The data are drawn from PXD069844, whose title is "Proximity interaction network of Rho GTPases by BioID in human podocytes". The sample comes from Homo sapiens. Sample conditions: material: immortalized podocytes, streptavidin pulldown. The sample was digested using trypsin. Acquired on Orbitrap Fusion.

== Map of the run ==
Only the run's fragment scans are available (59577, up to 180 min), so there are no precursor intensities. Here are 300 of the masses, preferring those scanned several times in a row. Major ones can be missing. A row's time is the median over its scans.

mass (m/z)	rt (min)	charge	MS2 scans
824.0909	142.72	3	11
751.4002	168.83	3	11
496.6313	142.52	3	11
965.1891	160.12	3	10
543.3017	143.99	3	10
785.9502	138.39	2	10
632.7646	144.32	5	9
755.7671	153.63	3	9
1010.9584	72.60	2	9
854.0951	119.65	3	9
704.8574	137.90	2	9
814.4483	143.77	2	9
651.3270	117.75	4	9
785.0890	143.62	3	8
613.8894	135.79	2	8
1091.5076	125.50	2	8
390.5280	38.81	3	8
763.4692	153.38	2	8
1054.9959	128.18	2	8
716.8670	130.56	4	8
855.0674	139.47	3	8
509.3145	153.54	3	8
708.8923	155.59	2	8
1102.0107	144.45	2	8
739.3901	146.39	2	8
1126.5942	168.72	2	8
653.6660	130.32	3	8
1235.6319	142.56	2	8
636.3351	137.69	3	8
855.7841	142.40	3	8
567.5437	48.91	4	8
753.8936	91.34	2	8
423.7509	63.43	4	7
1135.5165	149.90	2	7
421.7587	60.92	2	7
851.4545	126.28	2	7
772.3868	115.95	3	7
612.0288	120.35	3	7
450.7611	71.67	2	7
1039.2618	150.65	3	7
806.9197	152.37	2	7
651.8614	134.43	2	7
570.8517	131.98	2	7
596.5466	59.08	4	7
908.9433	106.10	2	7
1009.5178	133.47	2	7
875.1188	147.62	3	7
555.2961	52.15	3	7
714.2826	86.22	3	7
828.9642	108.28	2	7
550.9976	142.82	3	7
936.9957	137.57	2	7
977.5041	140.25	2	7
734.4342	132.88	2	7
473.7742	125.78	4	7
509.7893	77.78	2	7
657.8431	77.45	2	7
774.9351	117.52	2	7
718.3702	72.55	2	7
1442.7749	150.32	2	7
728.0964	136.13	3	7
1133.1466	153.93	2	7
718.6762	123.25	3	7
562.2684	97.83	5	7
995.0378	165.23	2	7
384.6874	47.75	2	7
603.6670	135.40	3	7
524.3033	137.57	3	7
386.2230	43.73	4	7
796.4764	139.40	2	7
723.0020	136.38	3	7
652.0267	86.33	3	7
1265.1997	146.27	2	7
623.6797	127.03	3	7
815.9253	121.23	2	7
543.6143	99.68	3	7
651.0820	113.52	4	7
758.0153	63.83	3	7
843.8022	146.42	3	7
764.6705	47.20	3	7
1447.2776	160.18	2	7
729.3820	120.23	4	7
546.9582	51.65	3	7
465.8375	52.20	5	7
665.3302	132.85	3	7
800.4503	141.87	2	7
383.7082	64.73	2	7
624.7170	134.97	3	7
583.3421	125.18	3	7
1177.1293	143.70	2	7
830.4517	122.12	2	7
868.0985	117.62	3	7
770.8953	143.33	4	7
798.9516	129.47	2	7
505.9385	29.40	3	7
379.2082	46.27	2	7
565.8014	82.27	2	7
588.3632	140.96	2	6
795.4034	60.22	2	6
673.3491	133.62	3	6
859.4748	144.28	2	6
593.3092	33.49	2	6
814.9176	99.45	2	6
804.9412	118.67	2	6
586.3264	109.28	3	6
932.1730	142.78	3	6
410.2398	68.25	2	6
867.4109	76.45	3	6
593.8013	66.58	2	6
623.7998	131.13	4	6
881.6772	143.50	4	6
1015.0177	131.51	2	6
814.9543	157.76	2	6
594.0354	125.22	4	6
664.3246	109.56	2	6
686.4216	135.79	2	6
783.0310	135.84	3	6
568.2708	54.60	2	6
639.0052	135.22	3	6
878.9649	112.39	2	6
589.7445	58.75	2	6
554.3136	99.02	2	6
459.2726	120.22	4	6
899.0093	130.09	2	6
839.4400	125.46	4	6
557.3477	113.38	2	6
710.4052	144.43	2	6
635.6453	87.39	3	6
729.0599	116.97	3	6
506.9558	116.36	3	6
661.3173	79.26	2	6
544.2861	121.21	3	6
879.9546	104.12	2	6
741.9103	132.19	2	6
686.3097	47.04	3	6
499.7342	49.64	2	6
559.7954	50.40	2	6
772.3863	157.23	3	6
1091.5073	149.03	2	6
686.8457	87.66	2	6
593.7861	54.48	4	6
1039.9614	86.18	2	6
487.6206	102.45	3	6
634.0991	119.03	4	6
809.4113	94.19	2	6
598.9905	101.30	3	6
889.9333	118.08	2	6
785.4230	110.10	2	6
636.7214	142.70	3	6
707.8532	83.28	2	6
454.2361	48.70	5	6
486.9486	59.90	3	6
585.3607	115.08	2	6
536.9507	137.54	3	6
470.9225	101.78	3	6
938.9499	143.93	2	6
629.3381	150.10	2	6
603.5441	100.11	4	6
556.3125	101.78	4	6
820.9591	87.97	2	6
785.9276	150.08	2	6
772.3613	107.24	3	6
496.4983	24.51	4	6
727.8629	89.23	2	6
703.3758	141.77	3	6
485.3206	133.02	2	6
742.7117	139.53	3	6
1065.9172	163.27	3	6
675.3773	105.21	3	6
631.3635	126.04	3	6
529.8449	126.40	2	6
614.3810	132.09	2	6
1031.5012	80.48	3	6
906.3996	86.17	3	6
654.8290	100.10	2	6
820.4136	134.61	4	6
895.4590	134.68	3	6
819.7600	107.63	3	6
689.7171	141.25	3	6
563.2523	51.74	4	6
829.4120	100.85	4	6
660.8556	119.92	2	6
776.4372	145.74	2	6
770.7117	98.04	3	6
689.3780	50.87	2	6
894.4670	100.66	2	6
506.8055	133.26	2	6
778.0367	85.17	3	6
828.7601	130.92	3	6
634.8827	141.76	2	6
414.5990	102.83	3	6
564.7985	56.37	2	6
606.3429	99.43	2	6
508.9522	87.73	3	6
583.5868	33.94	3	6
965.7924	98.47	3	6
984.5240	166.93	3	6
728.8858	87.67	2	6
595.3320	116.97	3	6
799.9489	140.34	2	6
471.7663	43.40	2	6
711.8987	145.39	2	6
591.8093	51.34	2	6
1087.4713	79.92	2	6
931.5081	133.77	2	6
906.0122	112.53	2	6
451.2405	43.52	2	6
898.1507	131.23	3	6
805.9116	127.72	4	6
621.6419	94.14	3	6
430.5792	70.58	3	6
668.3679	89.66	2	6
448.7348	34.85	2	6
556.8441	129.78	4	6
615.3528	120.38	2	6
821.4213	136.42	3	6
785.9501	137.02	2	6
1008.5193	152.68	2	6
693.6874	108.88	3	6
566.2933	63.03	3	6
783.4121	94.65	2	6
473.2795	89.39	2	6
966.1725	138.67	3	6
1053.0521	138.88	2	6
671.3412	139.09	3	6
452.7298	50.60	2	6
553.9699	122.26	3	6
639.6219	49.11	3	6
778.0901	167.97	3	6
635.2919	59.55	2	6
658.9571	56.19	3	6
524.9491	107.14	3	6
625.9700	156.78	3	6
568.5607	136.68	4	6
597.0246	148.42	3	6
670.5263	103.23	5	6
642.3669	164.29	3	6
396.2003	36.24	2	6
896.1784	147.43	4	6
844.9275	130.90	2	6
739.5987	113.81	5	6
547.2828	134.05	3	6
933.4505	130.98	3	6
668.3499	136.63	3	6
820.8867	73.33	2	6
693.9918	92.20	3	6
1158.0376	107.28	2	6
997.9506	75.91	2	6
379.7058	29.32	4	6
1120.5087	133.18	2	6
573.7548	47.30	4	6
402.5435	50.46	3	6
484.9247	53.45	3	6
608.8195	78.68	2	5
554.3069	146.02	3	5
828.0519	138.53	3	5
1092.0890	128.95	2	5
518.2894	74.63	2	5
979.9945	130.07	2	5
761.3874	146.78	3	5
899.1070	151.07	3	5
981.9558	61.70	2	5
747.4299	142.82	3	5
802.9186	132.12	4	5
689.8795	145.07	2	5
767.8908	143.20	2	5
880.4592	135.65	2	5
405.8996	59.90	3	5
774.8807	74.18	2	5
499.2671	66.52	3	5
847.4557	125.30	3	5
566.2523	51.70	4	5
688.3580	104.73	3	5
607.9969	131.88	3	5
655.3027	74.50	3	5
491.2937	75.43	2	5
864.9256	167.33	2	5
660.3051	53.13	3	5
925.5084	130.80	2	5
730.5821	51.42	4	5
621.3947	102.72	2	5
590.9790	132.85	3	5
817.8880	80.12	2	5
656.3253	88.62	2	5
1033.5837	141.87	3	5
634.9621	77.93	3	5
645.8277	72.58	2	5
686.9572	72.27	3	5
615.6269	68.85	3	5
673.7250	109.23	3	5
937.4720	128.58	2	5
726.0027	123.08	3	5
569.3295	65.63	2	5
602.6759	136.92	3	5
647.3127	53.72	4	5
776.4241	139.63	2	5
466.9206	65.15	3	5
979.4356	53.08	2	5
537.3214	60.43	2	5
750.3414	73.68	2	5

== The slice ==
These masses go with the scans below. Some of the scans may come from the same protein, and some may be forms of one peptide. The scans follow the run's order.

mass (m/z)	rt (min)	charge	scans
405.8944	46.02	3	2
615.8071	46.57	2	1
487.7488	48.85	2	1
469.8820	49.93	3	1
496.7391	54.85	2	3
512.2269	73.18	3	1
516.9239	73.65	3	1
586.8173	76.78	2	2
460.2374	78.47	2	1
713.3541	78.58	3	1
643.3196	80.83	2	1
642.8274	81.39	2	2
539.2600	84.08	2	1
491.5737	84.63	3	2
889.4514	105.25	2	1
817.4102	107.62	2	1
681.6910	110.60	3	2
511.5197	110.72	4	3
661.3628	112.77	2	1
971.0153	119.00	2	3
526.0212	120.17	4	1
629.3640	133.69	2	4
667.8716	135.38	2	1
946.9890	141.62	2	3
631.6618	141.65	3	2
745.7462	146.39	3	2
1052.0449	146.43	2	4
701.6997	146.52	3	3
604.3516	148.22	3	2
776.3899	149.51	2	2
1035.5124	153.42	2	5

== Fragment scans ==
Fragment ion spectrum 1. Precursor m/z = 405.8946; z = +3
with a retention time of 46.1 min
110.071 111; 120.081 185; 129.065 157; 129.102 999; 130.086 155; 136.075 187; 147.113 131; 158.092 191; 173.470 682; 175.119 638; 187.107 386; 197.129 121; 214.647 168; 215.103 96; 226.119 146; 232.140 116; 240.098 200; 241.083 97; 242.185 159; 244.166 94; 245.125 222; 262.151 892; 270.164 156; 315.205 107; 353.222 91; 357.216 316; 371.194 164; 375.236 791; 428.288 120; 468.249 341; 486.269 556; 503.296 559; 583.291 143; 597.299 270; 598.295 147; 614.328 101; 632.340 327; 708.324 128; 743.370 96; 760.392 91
Fragment matches:
262.15  y2
375.24  y3
175.12  y1
503.30  y4
486.27  y4-NH3
187.11  internal DV-CO
632.34  y5
357.22  b3
245.13  y2-NH3
158.09  y1-NH3
371.19  internal EQL
242.19  b2
614.33  y5-H2O
743.37  y6-NH3
215.10  internal DV
760.39  y6
Proposed peptide: LKDVQEQLSR (firm)
Source protein: Rho-associated protein kinase 2 (ROCK2, O75116)

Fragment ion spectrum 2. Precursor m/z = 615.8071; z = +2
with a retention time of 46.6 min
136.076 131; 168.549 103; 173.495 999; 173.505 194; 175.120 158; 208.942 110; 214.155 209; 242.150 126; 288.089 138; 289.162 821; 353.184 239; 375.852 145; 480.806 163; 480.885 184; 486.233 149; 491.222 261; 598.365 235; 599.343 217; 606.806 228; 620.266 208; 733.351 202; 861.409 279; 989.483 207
Fragment matches:
289.16  y2
861.41  y7
491.22  y4
353.18  b3-NH3
606.81  p-H2O++
214.16  a2
620.27  y5
733.35  y6
175.12  y1
486.23  y8-H2O++
242.15  b2
Proposed peptide: QIQQLESN[Deamidated]NR (good)
Source protein: Rho-associated protein kinase 2 (ROCK2, O75116)

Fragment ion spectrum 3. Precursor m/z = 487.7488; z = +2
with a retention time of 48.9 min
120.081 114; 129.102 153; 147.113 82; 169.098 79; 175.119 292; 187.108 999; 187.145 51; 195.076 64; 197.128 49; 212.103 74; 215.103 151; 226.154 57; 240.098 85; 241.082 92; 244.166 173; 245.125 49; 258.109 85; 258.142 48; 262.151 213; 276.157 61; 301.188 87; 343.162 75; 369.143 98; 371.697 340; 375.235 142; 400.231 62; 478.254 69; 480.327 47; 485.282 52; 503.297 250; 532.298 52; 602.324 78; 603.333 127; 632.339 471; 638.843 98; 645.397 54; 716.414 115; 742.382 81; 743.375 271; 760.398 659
Compared with scan 1, this peptide measures about 241.18 Da lighter. The peaks in common include scan 1's y1, y2, y3, y4, y5 and y6.
Fragment matches:
187.11  a2
760.40  y6
632.34  y5
371.70  y6-H2O++
175.12  y1
743.38  y6-NH3
503.30  y4
262.15  y2
215.10  b2
375.24  y3
240.10  internal QE-H2O
258.11  internal QE
742.38  y6-H2O
343.16  b3
485.28  y4-H2O
245.13  y2-NH3
Proposed peptide: DVQEQLSR (firm)
Source protein: Rho-associated protein kinase 2 (ROCK2, O75116)

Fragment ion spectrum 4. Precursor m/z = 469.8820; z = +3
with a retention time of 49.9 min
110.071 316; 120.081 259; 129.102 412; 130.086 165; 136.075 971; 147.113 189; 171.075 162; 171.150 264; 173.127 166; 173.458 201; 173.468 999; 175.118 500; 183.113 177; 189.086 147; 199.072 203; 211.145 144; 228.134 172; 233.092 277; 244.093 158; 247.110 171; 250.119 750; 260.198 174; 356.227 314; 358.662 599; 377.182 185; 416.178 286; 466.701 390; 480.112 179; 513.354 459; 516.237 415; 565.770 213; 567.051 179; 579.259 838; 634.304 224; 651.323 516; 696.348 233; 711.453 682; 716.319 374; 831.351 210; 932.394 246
Fragment matches:
136.08  immonium Y
579.26  y5
250.12  a2
358.66  y6++
175.12  y1
516.24  y9++
466.70  y8++
716.32  y6
110.07  immonium H
416.18  y7++
932.39  y8
565.77  y10++
831.35  y7
377.18  b3
Proposed peptide: NYVVTDHGSC[Carboxymethyl]VR (firm)
Source protein: Epidermal growth factor receptor (EGFR, P00533)

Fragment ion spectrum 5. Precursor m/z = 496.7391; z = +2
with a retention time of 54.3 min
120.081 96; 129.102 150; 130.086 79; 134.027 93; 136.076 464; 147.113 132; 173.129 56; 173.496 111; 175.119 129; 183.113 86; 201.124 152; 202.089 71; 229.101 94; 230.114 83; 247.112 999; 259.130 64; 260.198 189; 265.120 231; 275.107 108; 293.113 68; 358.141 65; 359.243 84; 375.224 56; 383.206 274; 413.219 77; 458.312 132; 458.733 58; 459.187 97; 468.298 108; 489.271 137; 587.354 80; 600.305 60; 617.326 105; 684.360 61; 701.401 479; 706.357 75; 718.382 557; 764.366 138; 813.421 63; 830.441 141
Fragment matches:
247.11  a2
718.38  y6
260.20  y2
129.10  y1-H2O
489.27  y4
147.11  y1
275.11  b2
617.33  y5
459.19  internal TQND
134.03  a1
230.11  internal TQ
130.09  y1-NH3
358.14  b3-H2O
600.31  y5-NH3
375.22  y3
Proposed peptide: C[Carboxymethyl]LTQNDLK (firm)
Source protein: Rho-associated protein kinase 2 (ROCK2, O75116)
Apparently also in the isolation window: YENEVALR, 2+, precursor 497.25. Ions: y1 175.12, b2 293.11, y3 359.24, y4 458.31, y5 587.35, y6 701.40, y7 830.44

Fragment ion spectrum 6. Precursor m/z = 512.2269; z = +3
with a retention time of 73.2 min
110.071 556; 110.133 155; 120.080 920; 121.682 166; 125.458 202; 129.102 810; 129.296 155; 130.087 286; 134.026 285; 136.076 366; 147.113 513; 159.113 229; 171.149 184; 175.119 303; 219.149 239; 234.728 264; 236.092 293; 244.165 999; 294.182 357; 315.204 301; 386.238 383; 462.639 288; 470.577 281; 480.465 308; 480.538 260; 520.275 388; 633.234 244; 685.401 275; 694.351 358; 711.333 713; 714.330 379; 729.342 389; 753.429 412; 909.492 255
Fragment matches: none made
Proposed peptide: no peptide assigned

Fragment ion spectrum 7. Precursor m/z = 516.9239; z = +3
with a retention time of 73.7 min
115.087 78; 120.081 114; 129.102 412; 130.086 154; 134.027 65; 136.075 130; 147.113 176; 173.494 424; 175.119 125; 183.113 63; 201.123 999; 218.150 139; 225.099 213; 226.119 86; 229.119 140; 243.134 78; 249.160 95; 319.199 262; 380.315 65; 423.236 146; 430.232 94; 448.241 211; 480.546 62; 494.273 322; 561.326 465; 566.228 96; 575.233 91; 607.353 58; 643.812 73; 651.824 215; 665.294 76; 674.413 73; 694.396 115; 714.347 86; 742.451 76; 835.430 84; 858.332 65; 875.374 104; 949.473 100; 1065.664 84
Fragment matches:
201.12  a2
561.33  y5
129.10  y1-H2O
319.20  y3
651.82  y11-H2O++
448.24  y4
147.11  y1
130.09  y1-NH3
229.12  b2
218.15  y2
949.47  y8
430.23  y4-H2O
714.35  b6
835.43  y7
243.13  internal LE
674.41  y6
858.33  b7-NH3
Proposed peptide: DLQDKNC[Carboxymethyl]LLETAK (firm)
Source protein: Rho-associated protein kinase 2 (ROCK2, O75116)

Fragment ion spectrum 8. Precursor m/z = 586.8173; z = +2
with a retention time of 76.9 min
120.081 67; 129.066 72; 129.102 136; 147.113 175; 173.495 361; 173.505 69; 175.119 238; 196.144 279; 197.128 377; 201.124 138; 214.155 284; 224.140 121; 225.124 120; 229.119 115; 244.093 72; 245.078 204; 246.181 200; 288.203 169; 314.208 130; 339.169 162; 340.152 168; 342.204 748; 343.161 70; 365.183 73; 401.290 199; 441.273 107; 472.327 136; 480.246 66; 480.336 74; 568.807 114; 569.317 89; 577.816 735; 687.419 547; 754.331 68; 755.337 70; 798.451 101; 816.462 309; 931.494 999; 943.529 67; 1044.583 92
Fragment matches:
931.49  y8
577.82  p-H2O++
687.42  y6
816.46  y7
214.16  a2
175.12  y1
245.08  internal DE
401.29  y3
288.20  y2
340.15  b3-NH3
339.17  b3-H2O
201.12  internal LD-CO
472.33  y4
224.14  b2-H2O
225.12  b2-NH3
229.12  internal LD
798.45  y7-H2O
1044.58  y9
754.33  b7-H2O
Proposed peptide: QLDETNALLR (firm)
Source protein: Rho-associated protein kinase 2 (ROCK2, O75116)

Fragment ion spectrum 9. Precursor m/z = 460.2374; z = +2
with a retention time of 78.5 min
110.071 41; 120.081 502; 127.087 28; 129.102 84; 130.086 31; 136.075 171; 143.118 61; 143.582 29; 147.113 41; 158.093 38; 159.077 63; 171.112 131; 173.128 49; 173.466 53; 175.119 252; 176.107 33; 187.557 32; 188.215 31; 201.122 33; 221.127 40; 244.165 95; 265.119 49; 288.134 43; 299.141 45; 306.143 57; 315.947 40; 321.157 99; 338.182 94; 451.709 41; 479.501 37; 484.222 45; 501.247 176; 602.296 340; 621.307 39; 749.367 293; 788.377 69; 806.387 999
Fragment matches:
806.39  y6
120.08  immonium F
602.30  y4
749.37  y5
175.12  y1
501.25  y3
136.08  immonium Y
171.11  b2
321.16  y2-NH3
338.18  y2
788.38  y6-H2O
143.12  a2
306.14  internal GFT
265.12  internal TY
484.22  y3-NH3
288.13  internal GFT-H2O
158.09  y1-NH3
Proposed peptide: IGFTYYR (firm)
Source protein: Rho-associated protein kinase 2 (ROCK2, O75116)

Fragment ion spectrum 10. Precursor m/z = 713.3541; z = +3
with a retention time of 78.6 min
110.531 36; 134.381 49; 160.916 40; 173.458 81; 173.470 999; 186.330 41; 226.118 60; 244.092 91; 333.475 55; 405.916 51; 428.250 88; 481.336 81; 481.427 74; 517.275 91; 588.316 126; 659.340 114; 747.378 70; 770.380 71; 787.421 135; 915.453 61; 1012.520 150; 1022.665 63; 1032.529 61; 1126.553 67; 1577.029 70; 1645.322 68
Fragment matches:
1012.52  y10
787.42  y8
588.32  y6
659.34  y7
517.28  y5
244.09  b2
770.38  y8-NH3
1126.55  b11
915.45  y9
Proposed peptide: ENLPVSSDGNLPQQAASAPSR (good)
Source protein: Apoptosis-stimulating of p53 protein 2 (TP53BP2, Q13625)

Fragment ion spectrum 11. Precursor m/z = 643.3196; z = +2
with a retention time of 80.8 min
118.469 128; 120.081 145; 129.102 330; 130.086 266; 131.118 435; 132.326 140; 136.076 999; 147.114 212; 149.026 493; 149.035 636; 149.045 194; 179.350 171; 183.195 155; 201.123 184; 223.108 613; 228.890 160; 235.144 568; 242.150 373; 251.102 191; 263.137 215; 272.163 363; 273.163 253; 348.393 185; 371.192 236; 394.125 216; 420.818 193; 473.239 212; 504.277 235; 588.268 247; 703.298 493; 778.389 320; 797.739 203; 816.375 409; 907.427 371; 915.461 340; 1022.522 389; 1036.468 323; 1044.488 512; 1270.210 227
Fragment matches:
136.08  immonium Y
1044.49  y8
703.30  y5
816.38  y6
242.15  b2
915.46  y7
129.10  y1-H2O
130.09  y1-NH3
588.27  y4
371.19  b3
394.13  internal N[Deamidated]DY
147.11  y1
473.24  y3
Proposed peptide: LQEVLN[Deamidated]DYYK (firm)
Source protein: Protein LTV1 homolog (LTV1, Q96GA3)

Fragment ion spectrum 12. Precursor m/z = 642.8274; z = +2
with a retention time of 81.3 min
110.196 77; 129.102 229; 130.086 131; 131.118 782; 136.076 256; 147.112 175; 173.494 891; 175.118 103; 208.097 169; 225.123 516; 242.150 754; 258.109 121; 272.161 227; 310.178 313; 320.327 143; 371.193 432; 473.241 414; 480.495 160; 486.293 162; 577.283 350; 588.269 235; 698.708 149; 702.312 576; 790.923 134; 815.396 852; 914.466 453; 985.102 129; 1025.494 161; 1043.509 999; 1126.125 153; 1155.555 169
Against scan 11, this peptide measures about 0.98 Da lighter. Recurring here: that scan's b2, b3, y1, y3 and y4. Moved by the same mass: that scan's y5 to 702.31, y6 to 815.40, y7 to 914.47, y8 to 1043.51.
Fragment matches:
1043.51  y8
815.40  y6
242.15  b2
702.31  y5
225.12  b2-NH3
914.47  y7
371.19  b3
473.24  y3
577.28  y9-H2O++
310.18  y2
136.08  immonium Y
588.27  y4
129.10  y1-H2O
147.11  y1
1025.49  y8-H2O
130.09  y1-NH3
258.11  internal QE
Proposed peptide: LQEVLNDYYK (firm)
Source protein: Protein LTV1 homolog (LTV1, Q96GA3)

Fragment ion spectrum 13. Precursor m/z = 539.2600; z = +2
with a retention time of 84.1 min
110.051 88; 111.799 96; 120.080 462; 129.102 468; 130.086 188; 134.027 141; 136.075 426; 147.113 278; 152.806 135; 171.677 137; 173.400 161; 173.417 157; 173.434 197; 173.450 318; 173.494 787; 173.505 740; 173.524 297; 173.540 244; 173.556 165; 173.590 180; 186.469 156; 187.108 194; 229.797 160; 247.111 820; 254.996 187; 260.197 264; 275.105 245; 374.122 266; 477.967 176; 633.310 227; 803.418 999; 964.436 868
Fragment matches:
803.42  y7
964.44  y8
247.11  a2
129.10  y1-H2O
147.11  y1
374.12  internal EED
260.20  y2
275.11  b2
633.31  y5
130.09  y1-NH3
Proposed peptide: IC[Carboxymethyl]GLEEDLK (firm)
Source protein: Rho-associated protein kinase 2 (ROCK2, O75116)

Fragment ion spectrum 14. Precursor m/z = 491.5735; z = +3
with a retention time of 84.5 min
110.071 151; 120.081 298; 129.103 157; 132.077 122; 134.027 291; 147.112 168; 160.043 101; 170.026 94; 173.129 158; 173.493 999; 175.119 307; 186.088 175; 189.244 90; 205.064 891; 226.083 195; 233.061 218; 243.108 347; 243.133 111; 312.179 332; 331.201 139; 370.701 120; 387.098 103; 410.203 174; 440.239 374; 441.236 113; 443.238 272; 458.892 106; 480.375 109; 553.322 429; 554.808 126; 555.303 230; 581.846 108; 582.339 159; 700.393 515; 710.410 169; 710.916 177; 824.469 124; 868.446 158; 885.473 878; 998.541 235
Fragment matches:
205.06  a2
885.47  y7
700.39  y5
553.32  y4
440.24  y3
243.11  internal NQ
312.18  y2
175.12  y1
120.08  immonium F
443.24  y7++
998.54  y8
555.30  y9-NH3++
233.06  b2
186.09  internal GQ
868.45  y7-NH3
110.07  immonium H
Proposed peptide: AC[Carboxymethyl]NQLGQFLQHR (firm)
Source protein: AP-2 complex subunit alpha-1 (AP2A1, O95782) (or a close relative)

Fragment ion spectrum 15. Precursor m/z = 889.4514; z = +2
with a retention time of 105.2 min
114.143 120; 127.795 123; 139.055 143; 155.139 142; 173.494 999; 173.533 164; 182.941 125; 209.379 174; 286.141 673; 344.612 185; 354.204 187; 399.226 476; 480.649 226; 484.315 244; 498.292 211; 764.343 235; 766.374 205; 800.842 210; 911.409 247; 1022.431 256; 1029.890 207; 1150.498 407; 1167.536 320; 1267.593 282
Fragment matches:
286.14  b3
399.23  b4
1150.50  y10-NH3
1167.54  y10
1022.43  y9-NH3
911.41  y8
764.34  y7
Proposed peptide: IGDILVQQFSEENASK (good)
Source protein: Rho guanine nucleotide exchange factor 28 (ARHGEF28, Q8N1W1)

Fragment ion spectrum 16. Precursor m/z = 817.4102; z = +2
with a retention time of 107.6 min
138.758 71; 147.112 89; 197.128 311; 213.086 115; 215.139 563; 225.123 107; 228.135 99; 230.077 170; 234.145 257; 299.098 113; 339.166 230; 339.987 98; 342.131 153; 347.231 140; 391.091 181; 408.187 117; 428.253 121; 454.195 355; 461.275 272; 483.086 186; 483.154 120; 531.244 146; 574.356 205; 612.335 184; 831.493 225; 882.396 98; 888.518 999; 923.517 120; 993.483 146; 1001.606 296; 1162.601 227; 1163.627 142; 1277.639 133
Fragment matches:
888.52  y9
215.14  a2
454.20  b4-H2O
1001.61  y10
461.28  y4
234.15  y2
339.17  b3-H2O
1162.60  y11
831.49  y8
574.36  y5
391.09  internal NDC[Carboxymethyl]
230.08  internal ND
347.23  y3
1277.64  y12
428.25  internal TVLN
225.12  b2-H2O
228.14  internal IN
147.11  y1
Proposed peptide: EINDC[Carboxymethyl]IGGTVLNISK (firm)
Source protein: Ribosomal L1 domain-containing protein 1 (RSL1D1, O76021)

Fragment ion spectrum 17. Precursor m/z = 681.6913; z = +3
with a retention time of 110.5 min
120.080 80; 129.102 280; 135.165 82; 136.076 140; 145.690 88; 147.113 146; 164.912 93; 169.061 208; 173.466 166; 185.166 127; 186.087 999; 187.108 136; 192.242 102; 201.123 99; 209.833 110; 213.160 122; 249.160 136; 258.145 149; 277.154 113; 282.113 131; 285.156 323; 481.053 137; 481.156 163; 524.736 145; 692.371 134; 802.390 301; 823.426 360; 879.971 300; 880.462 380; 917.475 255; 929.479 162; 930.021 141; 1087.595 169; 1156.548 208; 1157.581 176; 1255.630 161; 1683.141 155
Fragment matches:
186.09  b2
823.43  y13++
285.16  b3
879.97  y14++
129.10  y1-H2O
1156.55  y9
169.06  b2-NH3
929.48  y15++
1255.63  y10
258.15  y2-H2O
147.11  y1
692.37  y11++
185.17  internal VL-CO
213.16  internal VL
120.08  immonium F
Proposed peptide: GQVLFDKVC[Carboxymethyl]EHLNLLEK (good)
Source protein: Band 4.1-like protein 2 (EPB41L2, O43491) (or a close relative)

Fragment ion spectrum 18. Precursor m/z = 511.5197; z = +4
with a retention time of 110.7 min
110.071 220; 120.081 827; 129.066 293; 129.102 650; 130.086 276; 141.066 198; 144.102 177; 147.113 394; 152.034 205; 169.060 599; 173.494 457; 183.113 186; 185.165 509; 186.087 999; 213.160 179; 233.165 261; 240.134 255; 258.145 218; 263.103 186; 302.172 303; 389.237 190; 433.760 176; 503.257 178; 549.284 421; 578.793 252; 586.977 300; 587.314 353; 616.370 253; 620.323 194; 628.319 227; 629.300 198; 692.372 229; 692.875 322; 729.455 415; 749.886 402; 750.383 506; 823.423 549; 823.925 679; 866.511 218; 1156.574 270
The same neutral mass as scan 17, in a different charge state and at about the same time. Shared peaks include that scan's b2, y1, y9, y11++ and y13++.
Fragment matches:
186.09  b2
120.08  immonium F
823.93  y13++ M+1
129.10  y1-H2O
169.06  b2-NH3
823.42  y13++
185.17  internal VL-CO
750.38  y12++ M+1
549.28  y13+++
729.46  y6
749.89  y12++
147.11  y1
587.31  y14+++ M+1
692.88  y11++ M+1
586.98  y14+++
130.09  y1-NH3
1156.57  y9
616.37  y5
578.79  y9++
692.37  y11++
628.32  y10++
110.07  immonium H
866.51  y7
258.15  y2-H2O
389.24  y3
263.10  internal FD
213.16  internal VL
433.76  y7++
Proposed peptide: GQVLFDKVC[Carboxymethyl]EHLNLLEK (firm)
Source protein: Band 4.1-like protein 2 (EPB41L2, O43491) (or a close relative)

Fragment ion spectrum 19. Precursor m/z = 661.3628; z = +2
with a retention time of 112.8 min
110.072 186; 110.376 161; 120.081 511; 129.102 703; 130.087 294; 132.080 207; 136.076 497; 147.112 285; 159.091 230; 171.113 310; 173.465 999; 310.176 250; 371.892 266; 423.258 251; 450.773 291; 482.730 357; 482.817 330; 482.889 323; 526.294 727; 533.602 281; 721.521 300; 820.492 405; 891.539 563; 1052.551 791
Fragment matches:
1052.55  y9
129.10  y1-H2O
891.54  y8
136.08  immonium Y
820.49  y7
171.11  b2
130.09  y1-NH3
147.11  y1
423.26  y3
310.18  y2
Proposed peptide: LGVC[Carboxymethyl]ANGLLIYK (firm)
Source protein: Band 4.1-like protein 2 (EPB41L2, O43491)

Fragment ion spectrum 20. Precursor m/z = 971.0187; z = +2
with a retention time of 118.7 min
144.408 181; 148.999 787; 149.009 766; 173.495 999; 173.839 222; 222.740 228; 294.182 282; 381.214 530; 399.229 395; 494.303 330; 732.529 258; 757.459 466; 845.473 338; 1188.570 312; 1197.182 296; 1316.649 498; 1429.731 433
Fragment matches:
381.21  b4-H2O
1316.65  y12
757.46  y7
1429.73  y13
399.23  b4
494.30  b5-H2O
Proposed peptide: SPLTILQDDNSPGTLTLR (good)
Source protein: Cell division cycle-associated protein 3 (CDCA3, Q99618)

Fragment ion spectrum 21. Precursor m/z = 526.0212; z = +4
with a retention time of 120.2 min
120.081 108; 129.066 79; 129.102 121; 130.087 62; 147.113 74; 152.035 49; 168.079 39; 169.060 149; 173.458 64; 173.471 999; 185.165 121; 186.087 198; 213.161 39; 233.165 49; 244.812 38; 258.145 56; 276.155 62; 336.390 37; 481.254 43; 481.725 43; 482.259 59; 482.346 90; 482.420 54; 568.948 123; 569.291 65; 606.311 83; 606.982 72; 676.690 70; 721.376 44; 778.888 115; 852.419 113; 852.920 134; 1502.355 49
Fragment matches:
186.09  b2
169.06  b2-NH3
852.92  y13++ M+1
129.10  y1-H2O
778.89  y12++
852.42  y13++
120.08  immonium F
606.31  y14+++
147.11  y1
130.09  y1-NH3
276.16  y2
258.15  y2-H2O
721.38  y11++
481.25  y11+++
168.08  b2-H2O
Proposed peptide: GQVLFDK[Carboxymethyl]VC[Carboxymethyl]EHLNLLEK (speculative)
Source protein: Band 4.1-like protein 2 (EPB41L2, O43491) (or a close relative), if the peptide is right

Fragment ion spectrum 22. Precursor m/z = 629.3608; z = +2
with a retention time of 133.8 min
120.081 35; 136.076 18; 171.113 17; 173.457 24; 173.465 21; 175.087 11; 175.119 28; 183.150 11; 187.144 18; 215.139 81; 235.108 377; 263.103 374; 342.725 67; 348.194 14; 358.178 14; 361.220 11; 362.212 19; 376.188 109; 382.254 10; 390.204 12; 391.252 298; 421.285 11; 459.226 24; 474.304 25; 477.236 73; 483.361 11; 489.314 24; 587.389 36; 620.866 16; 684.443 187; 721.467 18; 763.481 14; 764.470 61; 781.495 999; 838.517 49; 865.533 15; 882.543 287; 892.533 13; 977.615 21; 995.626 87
Fragment matches:
781.50  y7
235.11  a2
263.10  b2
391.25  y7++
882.54  y8
684.44  y6
376.19  b3
995.63  y9
215.14  internal LT
477.24  b4
342.73  y6++
764.47  y7-NH3
587.39  y5
120.08  immonium F
175.12  y1
474.30  y4
459.23  b4-H2O
489.31  y9-H2O++
977.62  y9-H2O
187.14  internal LT-CO
358.18  b3-H2O
763.48  y7-H2O
348.19  a3
421.29  internal PPLL
361.22  y3
Proposed peptide: DFLTPPLLSVR (firm)
Source protein: AP-2 complex subunit alpha-1 (AP2A1, O95782)

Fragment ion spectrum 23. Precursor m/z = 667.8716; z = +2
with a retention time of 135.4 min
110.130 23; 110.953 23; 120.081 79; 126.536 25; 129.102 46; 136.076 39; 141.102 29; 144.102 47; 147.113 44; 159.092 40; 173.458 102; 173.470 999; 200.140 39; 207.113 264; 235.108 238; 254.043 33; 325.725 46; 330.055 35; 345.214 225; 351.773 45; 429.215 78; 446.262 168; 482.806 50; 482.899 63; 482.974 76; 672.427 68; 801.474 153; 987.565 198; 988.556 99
Fragment matches:
207.11  a2
235.11  b2
345.21  y3
446.26  y4
801.47  y7
120.08  immonium F
429.22  internal IWE
672.43  y6
129.10  y1-H2O
147.11  y1
159.09  immonium W
Proposed peptide: SFIWELITPTK (firm)
Source protein: Chromodomain-helicase-DNA-binding protein 6 (CHD6, Q8TD26)

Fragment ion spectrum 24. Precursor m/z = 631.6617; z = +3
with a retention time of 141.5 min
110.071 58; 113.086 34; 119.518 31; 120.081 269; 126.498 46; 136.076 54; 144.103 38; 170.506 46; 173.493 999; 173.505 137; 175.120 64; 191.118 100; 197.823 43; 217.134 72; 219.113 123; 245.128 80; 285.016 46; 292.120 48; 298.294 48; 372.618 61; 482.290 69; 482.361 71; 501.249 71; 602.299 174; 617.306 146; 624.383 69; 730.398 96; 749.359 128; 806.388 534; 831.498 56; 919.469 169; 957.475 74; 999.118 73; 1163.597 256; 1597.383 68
Compared with scan 9, the neutral mass is about 973.50 Da heavier. The peaks in common include scan 9's y1, y3, y4, y5 and y6.
Fragment matches:
806.39  y6
120.08  immonium F
1163.60  y9
602.30  y4
919.47  y7
617.31  b6
749.36  y5
219.11  b2
191.12  a2
730.40  b7
245.13  internal PF
957.48  b9-NH3
217.13  internal PF-CO
501.25  y3
175.12  y1
136.08  immonium Y
Proposed peptide: AFVGNQLPFIGFTYYR (firm)
Source protein: Rho-associated protein kinase 2 (ROCK2, O75116)

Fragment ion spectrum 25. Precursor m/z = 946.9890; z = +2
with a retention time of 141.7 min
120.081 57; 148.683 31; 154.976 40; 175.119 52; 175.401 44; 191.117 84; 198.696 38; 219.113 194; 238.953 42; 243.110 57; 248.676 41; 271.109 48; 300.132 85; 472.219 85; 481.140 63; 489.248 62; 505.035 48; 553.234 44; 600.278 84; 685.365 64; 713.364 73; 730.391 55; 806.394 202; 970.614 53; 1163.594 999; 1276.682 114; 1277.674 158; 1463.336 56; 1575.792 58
The same neutral mass as scan 24, in a different charge state and at about the same time. Recurring here: that scan's b2, b7, y1, y6 and y9.
Fragment matches:
1163.59  y9
806.39  y6
219.11  b2
1276.68  y10
472.22  b5-NH3
300.13  internal GNQ
191.12  a2
600.28  b6-NH3
713.36  b7-NH3
489.25  b5
1575.79  y13
120.08  immonium F
243.11  internal NQ
730.39  b7
175.12  y1
Proposed peptide: AFVGNQLPFIGFTYYR (good)
Source protein: Rho-associated protein kinase 2 (ROCK2, O75116)

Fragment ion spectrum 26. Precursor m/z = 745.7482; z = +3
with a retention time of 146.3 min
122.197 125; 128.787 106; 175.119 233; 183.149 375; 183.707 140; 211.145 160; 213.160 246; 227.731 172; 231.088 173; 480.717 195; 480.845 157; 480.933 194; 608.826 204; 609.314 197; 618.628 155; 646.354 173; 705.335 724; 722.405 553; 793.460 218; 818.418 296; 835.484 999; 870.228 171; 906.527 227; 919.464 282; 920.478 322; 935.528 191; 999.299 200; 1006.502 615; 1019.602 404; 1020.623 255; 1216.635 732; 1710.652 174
Fragment matches:
835.48  b8
1216.64  y10
705.34  y5
1006.50  y8
722.41  b7
1019.60  b10
183.15  internal PL-CO
818.42  y6
919.46  y7
175.12  y1
608.83  y10++
609.31  b6
211.15  internal PL
Proposed peptide: GIHGPFLIIAPLSTITNWER (good)
Source protein: Chromodomain-helicase-DNA-binding protein 6 (CHD6, Q8TD26)

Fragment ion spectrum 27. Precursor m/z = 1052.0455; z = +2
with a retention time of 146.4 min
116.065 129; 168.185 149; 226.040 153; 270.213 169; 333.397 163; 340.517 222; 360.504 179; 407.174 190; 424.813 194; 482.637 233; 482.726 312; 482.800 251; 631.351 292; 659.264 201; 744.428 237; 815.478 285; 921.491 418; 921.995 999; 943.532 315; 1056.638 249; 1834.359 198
Fragment matches:
921.49  y17++
943.53  y8
631.35  y5
815.48  y7
744.43  y6
Proposed peptide: NFPGSSQSEIIQAIQNLTR (good)
Source protein: Rho guanine nucleotide exchange factor 28 (ARHGEF28, Q8N1W1)

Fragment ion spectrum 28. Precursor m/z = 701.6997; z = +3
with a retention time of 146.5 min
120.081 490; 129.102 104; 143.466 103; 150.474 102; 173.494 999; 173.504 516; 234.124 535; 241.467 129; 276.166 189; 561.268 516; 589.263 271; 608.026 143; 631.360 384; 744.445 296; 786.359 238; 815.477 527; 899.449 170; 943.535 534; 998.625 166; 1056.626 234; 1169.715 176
Same neutral mass as scan 27, at another charge and at about the same time. Recurring here: that scan's y5, y6, y7 and y8.
Fragment matches:
234.12  a2
943.54  y8
815.48  y7
120.08  immonium F
631.36  y5
744.45  y6
1056.63  y9
276.17  y2
1169.72  y10
Proposed peptide: NFPGSSQSEIIQAIQNLTR (good)
Source protein: Rho guanine nucleotide exchange factor 28 (ARHGEF28, Q8N1W1)

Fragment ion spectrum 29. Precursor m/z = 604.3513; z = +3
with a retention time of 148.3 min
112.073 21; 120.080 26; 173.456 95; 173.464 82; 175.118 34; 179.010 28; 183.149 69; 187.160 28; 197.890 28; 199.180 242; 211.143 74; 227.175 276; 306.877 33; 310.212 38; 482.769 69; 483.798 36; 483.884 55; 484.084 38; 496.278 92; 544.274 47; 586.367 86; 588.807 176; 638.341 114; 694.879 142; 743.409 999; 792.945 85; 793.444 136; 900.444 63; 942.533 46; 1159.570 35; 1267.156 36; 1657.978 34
Fragment matches:
743.41  y13++
227.18  b2
199.18  a2
588.81  y10++
694.88  y12++
793.44  y14++ M+1
638.34  y11++
586.37  y5
792.95  y14++
211.14  internal PL
183.15  internal PL-CO
482.77  y8++
310.21  internal LVP
1159.57  y10-NH3
175.12  y1
Proposed peptide: LLVPLVPDLQDVAQLR, carrying a sodium ion in place of a proton (+21.982 Da) at an undetermined site (good)
Source protein: Extended synaptotagmin-1 (ESYT1, Q9BSJ8)

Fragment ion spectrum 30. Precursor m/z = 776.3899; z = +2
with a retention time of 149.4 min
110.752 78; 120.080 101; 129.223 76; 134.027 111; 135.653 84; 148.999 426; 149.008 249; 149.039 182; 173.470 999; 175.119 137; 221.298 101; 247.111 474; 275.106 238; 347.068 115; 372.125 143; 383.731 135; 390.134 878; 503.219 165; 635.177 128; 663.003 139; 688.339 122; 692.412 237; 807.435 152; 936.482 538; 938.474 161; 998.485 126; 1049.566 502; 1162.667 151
Fragment matches:
390.13  b3
936.48  y7
1049.57  y8
247.11  a2
275.11  b2
692.41  y5
503.22  b4
807.44  y6
372.13  b3-H2O
175.12  y1
134.03  a1
Proposed peptide: C[Carboxymethyl]LDILEDYLIQR (firm)
Source protein: Chromodomain-helicase-DNA-binding protein 6 (CHD6, Q8TD26) (or a close relative)

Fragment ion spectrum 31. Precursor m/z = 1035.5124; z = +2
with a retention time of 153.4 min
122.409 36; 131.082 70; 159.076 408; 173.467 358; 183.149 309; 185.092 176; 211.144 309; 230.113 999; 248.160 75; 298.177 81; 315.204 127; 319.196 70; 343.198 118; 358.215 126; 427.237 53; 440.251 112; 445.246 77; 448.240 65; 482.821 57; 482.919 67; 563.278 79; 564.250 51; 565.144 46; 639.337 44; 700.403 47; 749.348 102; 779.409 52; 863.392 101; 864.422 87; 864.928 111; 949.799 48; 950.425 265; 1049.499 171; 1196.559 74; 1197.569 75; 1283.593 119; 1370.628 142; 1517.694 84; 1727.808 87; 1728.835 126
Fragment matches:
230.11  b3
159.08  b2
183.15  internal LP-CO
211.14  internal LP
950.43  y8
1049.50  y9
1370.63  y12
315.20  a4
358.22  internal PIF
1283.59  y11
343.20  b4
440.25  b5
864.93  y15++ M+1
749.35  y6
863.39  y7
1727.81  y15
864.42  y15++
1517.69  y13
445.25  internal PIFS
248.16  y2
1197.57  y10 M+1
1196.56  y10
131.08  a2
319.20  y3
448.24  y4
700.40  b7
Proposed peptide: SAALPIFSSFVSNWDEATK (firm)
Source protein: Ribosomal L1 domain-containing protein 1 (RSL1D1, O76021)

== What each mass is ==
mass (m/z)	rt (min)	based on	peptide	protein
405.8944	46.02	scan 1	LKDVQEQLSR	ROCK2
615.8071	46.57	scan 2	QIQQLESN[Deamidated]NR	ROCK2
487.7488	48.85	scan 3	DVQEQLSR	ROCK2
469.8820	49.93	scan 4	NYVVTDHGSC[Carboxymethyl]VR	EGFR
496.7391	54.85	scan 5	C[Carboxymethyl]LTQNDLK	ROCK2
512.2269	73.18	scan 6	no label	-
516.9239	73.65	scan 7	DLQDKNC[Carboxymethyl]LLETAK	ROCK2
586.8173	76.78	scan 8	QLDETNALLR	ROCK2
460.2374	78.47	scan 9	IGFTYYR	ROCK2
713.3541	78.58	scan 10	ENLPVSSDGNLPQQAASAPSR	TP53BP2
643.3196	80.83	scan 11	LQEVLN[Deamidated]DYYK	LTV1
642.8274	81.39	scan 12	LQEVLNDYYK	LTV1
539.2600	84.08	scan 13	IC[Carboxymethyl]GLEEDLK	ROCK2
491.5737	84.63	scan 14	AC[Carboxymethyl]NQLGQFLQHR	AP2A1 (or a close relative)
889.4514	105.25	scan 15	IGDILVQQFSEENASK	ARHGEF28
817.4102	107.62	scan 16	EINDC[Carboxymethyl]IGGTVLNISK	RSL1D1
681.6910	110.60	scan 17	GQVLFDKVC[Carboxymethyl]EHLNLLEK	EPB41L2 (or a close relative)
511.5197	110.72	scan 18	GQVLFDKVC[Carboxymethyl]EHLNLLEK	EPB41L2 (or a close relative)
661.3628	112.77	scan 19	LGVC[Carboxymethyl]ANGLLIYK	EPB41L2
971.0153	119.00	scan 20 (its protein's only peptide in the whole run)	SPLTILQDDNSPGTLTLR	CDCA3 (rests on one peptide)
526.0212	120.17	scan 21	GQVLFDK[Carboxymethyl]VC[Carboxymethyl]EHLNLLEK (only a guess)	EPB41L2 (or a close relative), if the peptide is right
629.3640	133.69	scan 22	DFLTPPLLSVR	AP2A1
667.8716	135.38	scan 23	SFIWELITPTK	CHD6
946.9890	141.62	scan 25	AFVGNQLPFIGFTYYR	ROCK2
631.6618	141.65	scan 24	AFVGNQLPFIGFTYYR	ROCK2
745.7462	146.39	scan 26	GIHGPFLIIAPLSTITNWER	CHD6
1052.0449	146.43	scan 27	NFPGSSQSEIIQAIQNLTR	ARHGEF28
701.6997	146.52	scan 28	NFPGSSQSEIIQAIQNLTR	ARHGEF28
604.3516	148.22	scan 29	LLVPLVPDLQDVAQLR, carrying a sodium ion in place of a proton (+21.982 Da) at an undetermined site	ESYT1
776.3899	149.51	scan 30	C[Carboxymethyl]LDILEDYLIQR	CHD6 (or a close relative)
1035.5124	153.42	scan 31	SAALPIFSSFVSNWDEATK	RSL1D1

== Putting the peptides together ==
- Scans 1, 2, 3, 5, 7, 8, 9, 13, 24 and 25: 9 peptides of Rho-associated protein kinase 2 (ROCK2, O75116). These scans cover residues 402-417, 563-572, 591-613, 648-656, 804-811 and 996-1005 of its 1388 residues.
- Scans 14 and 22: 2 peptides of AP-2 complex subunit alpha-1 (AP2A1, O95782). These scans cover residues 330-341 and 833-843 of its 977 residues. 1 of the peptides could also come from a close relative.
- Scans 15, 27 and 28: 2 peptides of Rho guanine nucleotide exchange factor 28 (ARHGEF28, Q8N1W1). These scans cover residues 931-946 and 1363-1381 of its 1705 residues.
- Scans 16 and 31: 2 peptides of Ribosomal L1 domain-containing protein 1 (RSL1D1, O76021). These scans cover residues 193-207 and 258-276 of its 490 residues.
- Scans 17, 18 and 19: 2 peptides of Band 4.1-like protein 2 (EPB41L2, O43491). These scans cover residues 240-256 and 421-432 of its 1005 residues. 1 of the peptides could also come from a close relative. Scan 21 may belong here too.
- Scans 23, 26 and 30: 3 peptides of Chromodomain-helicase-DNA-binding protein 6 (CHD6, Q8TD26). These scans cover residues 507-526, 811-822 and 1153-1163 of its 2715 residues. 1 of the peptides could also come from a close relative.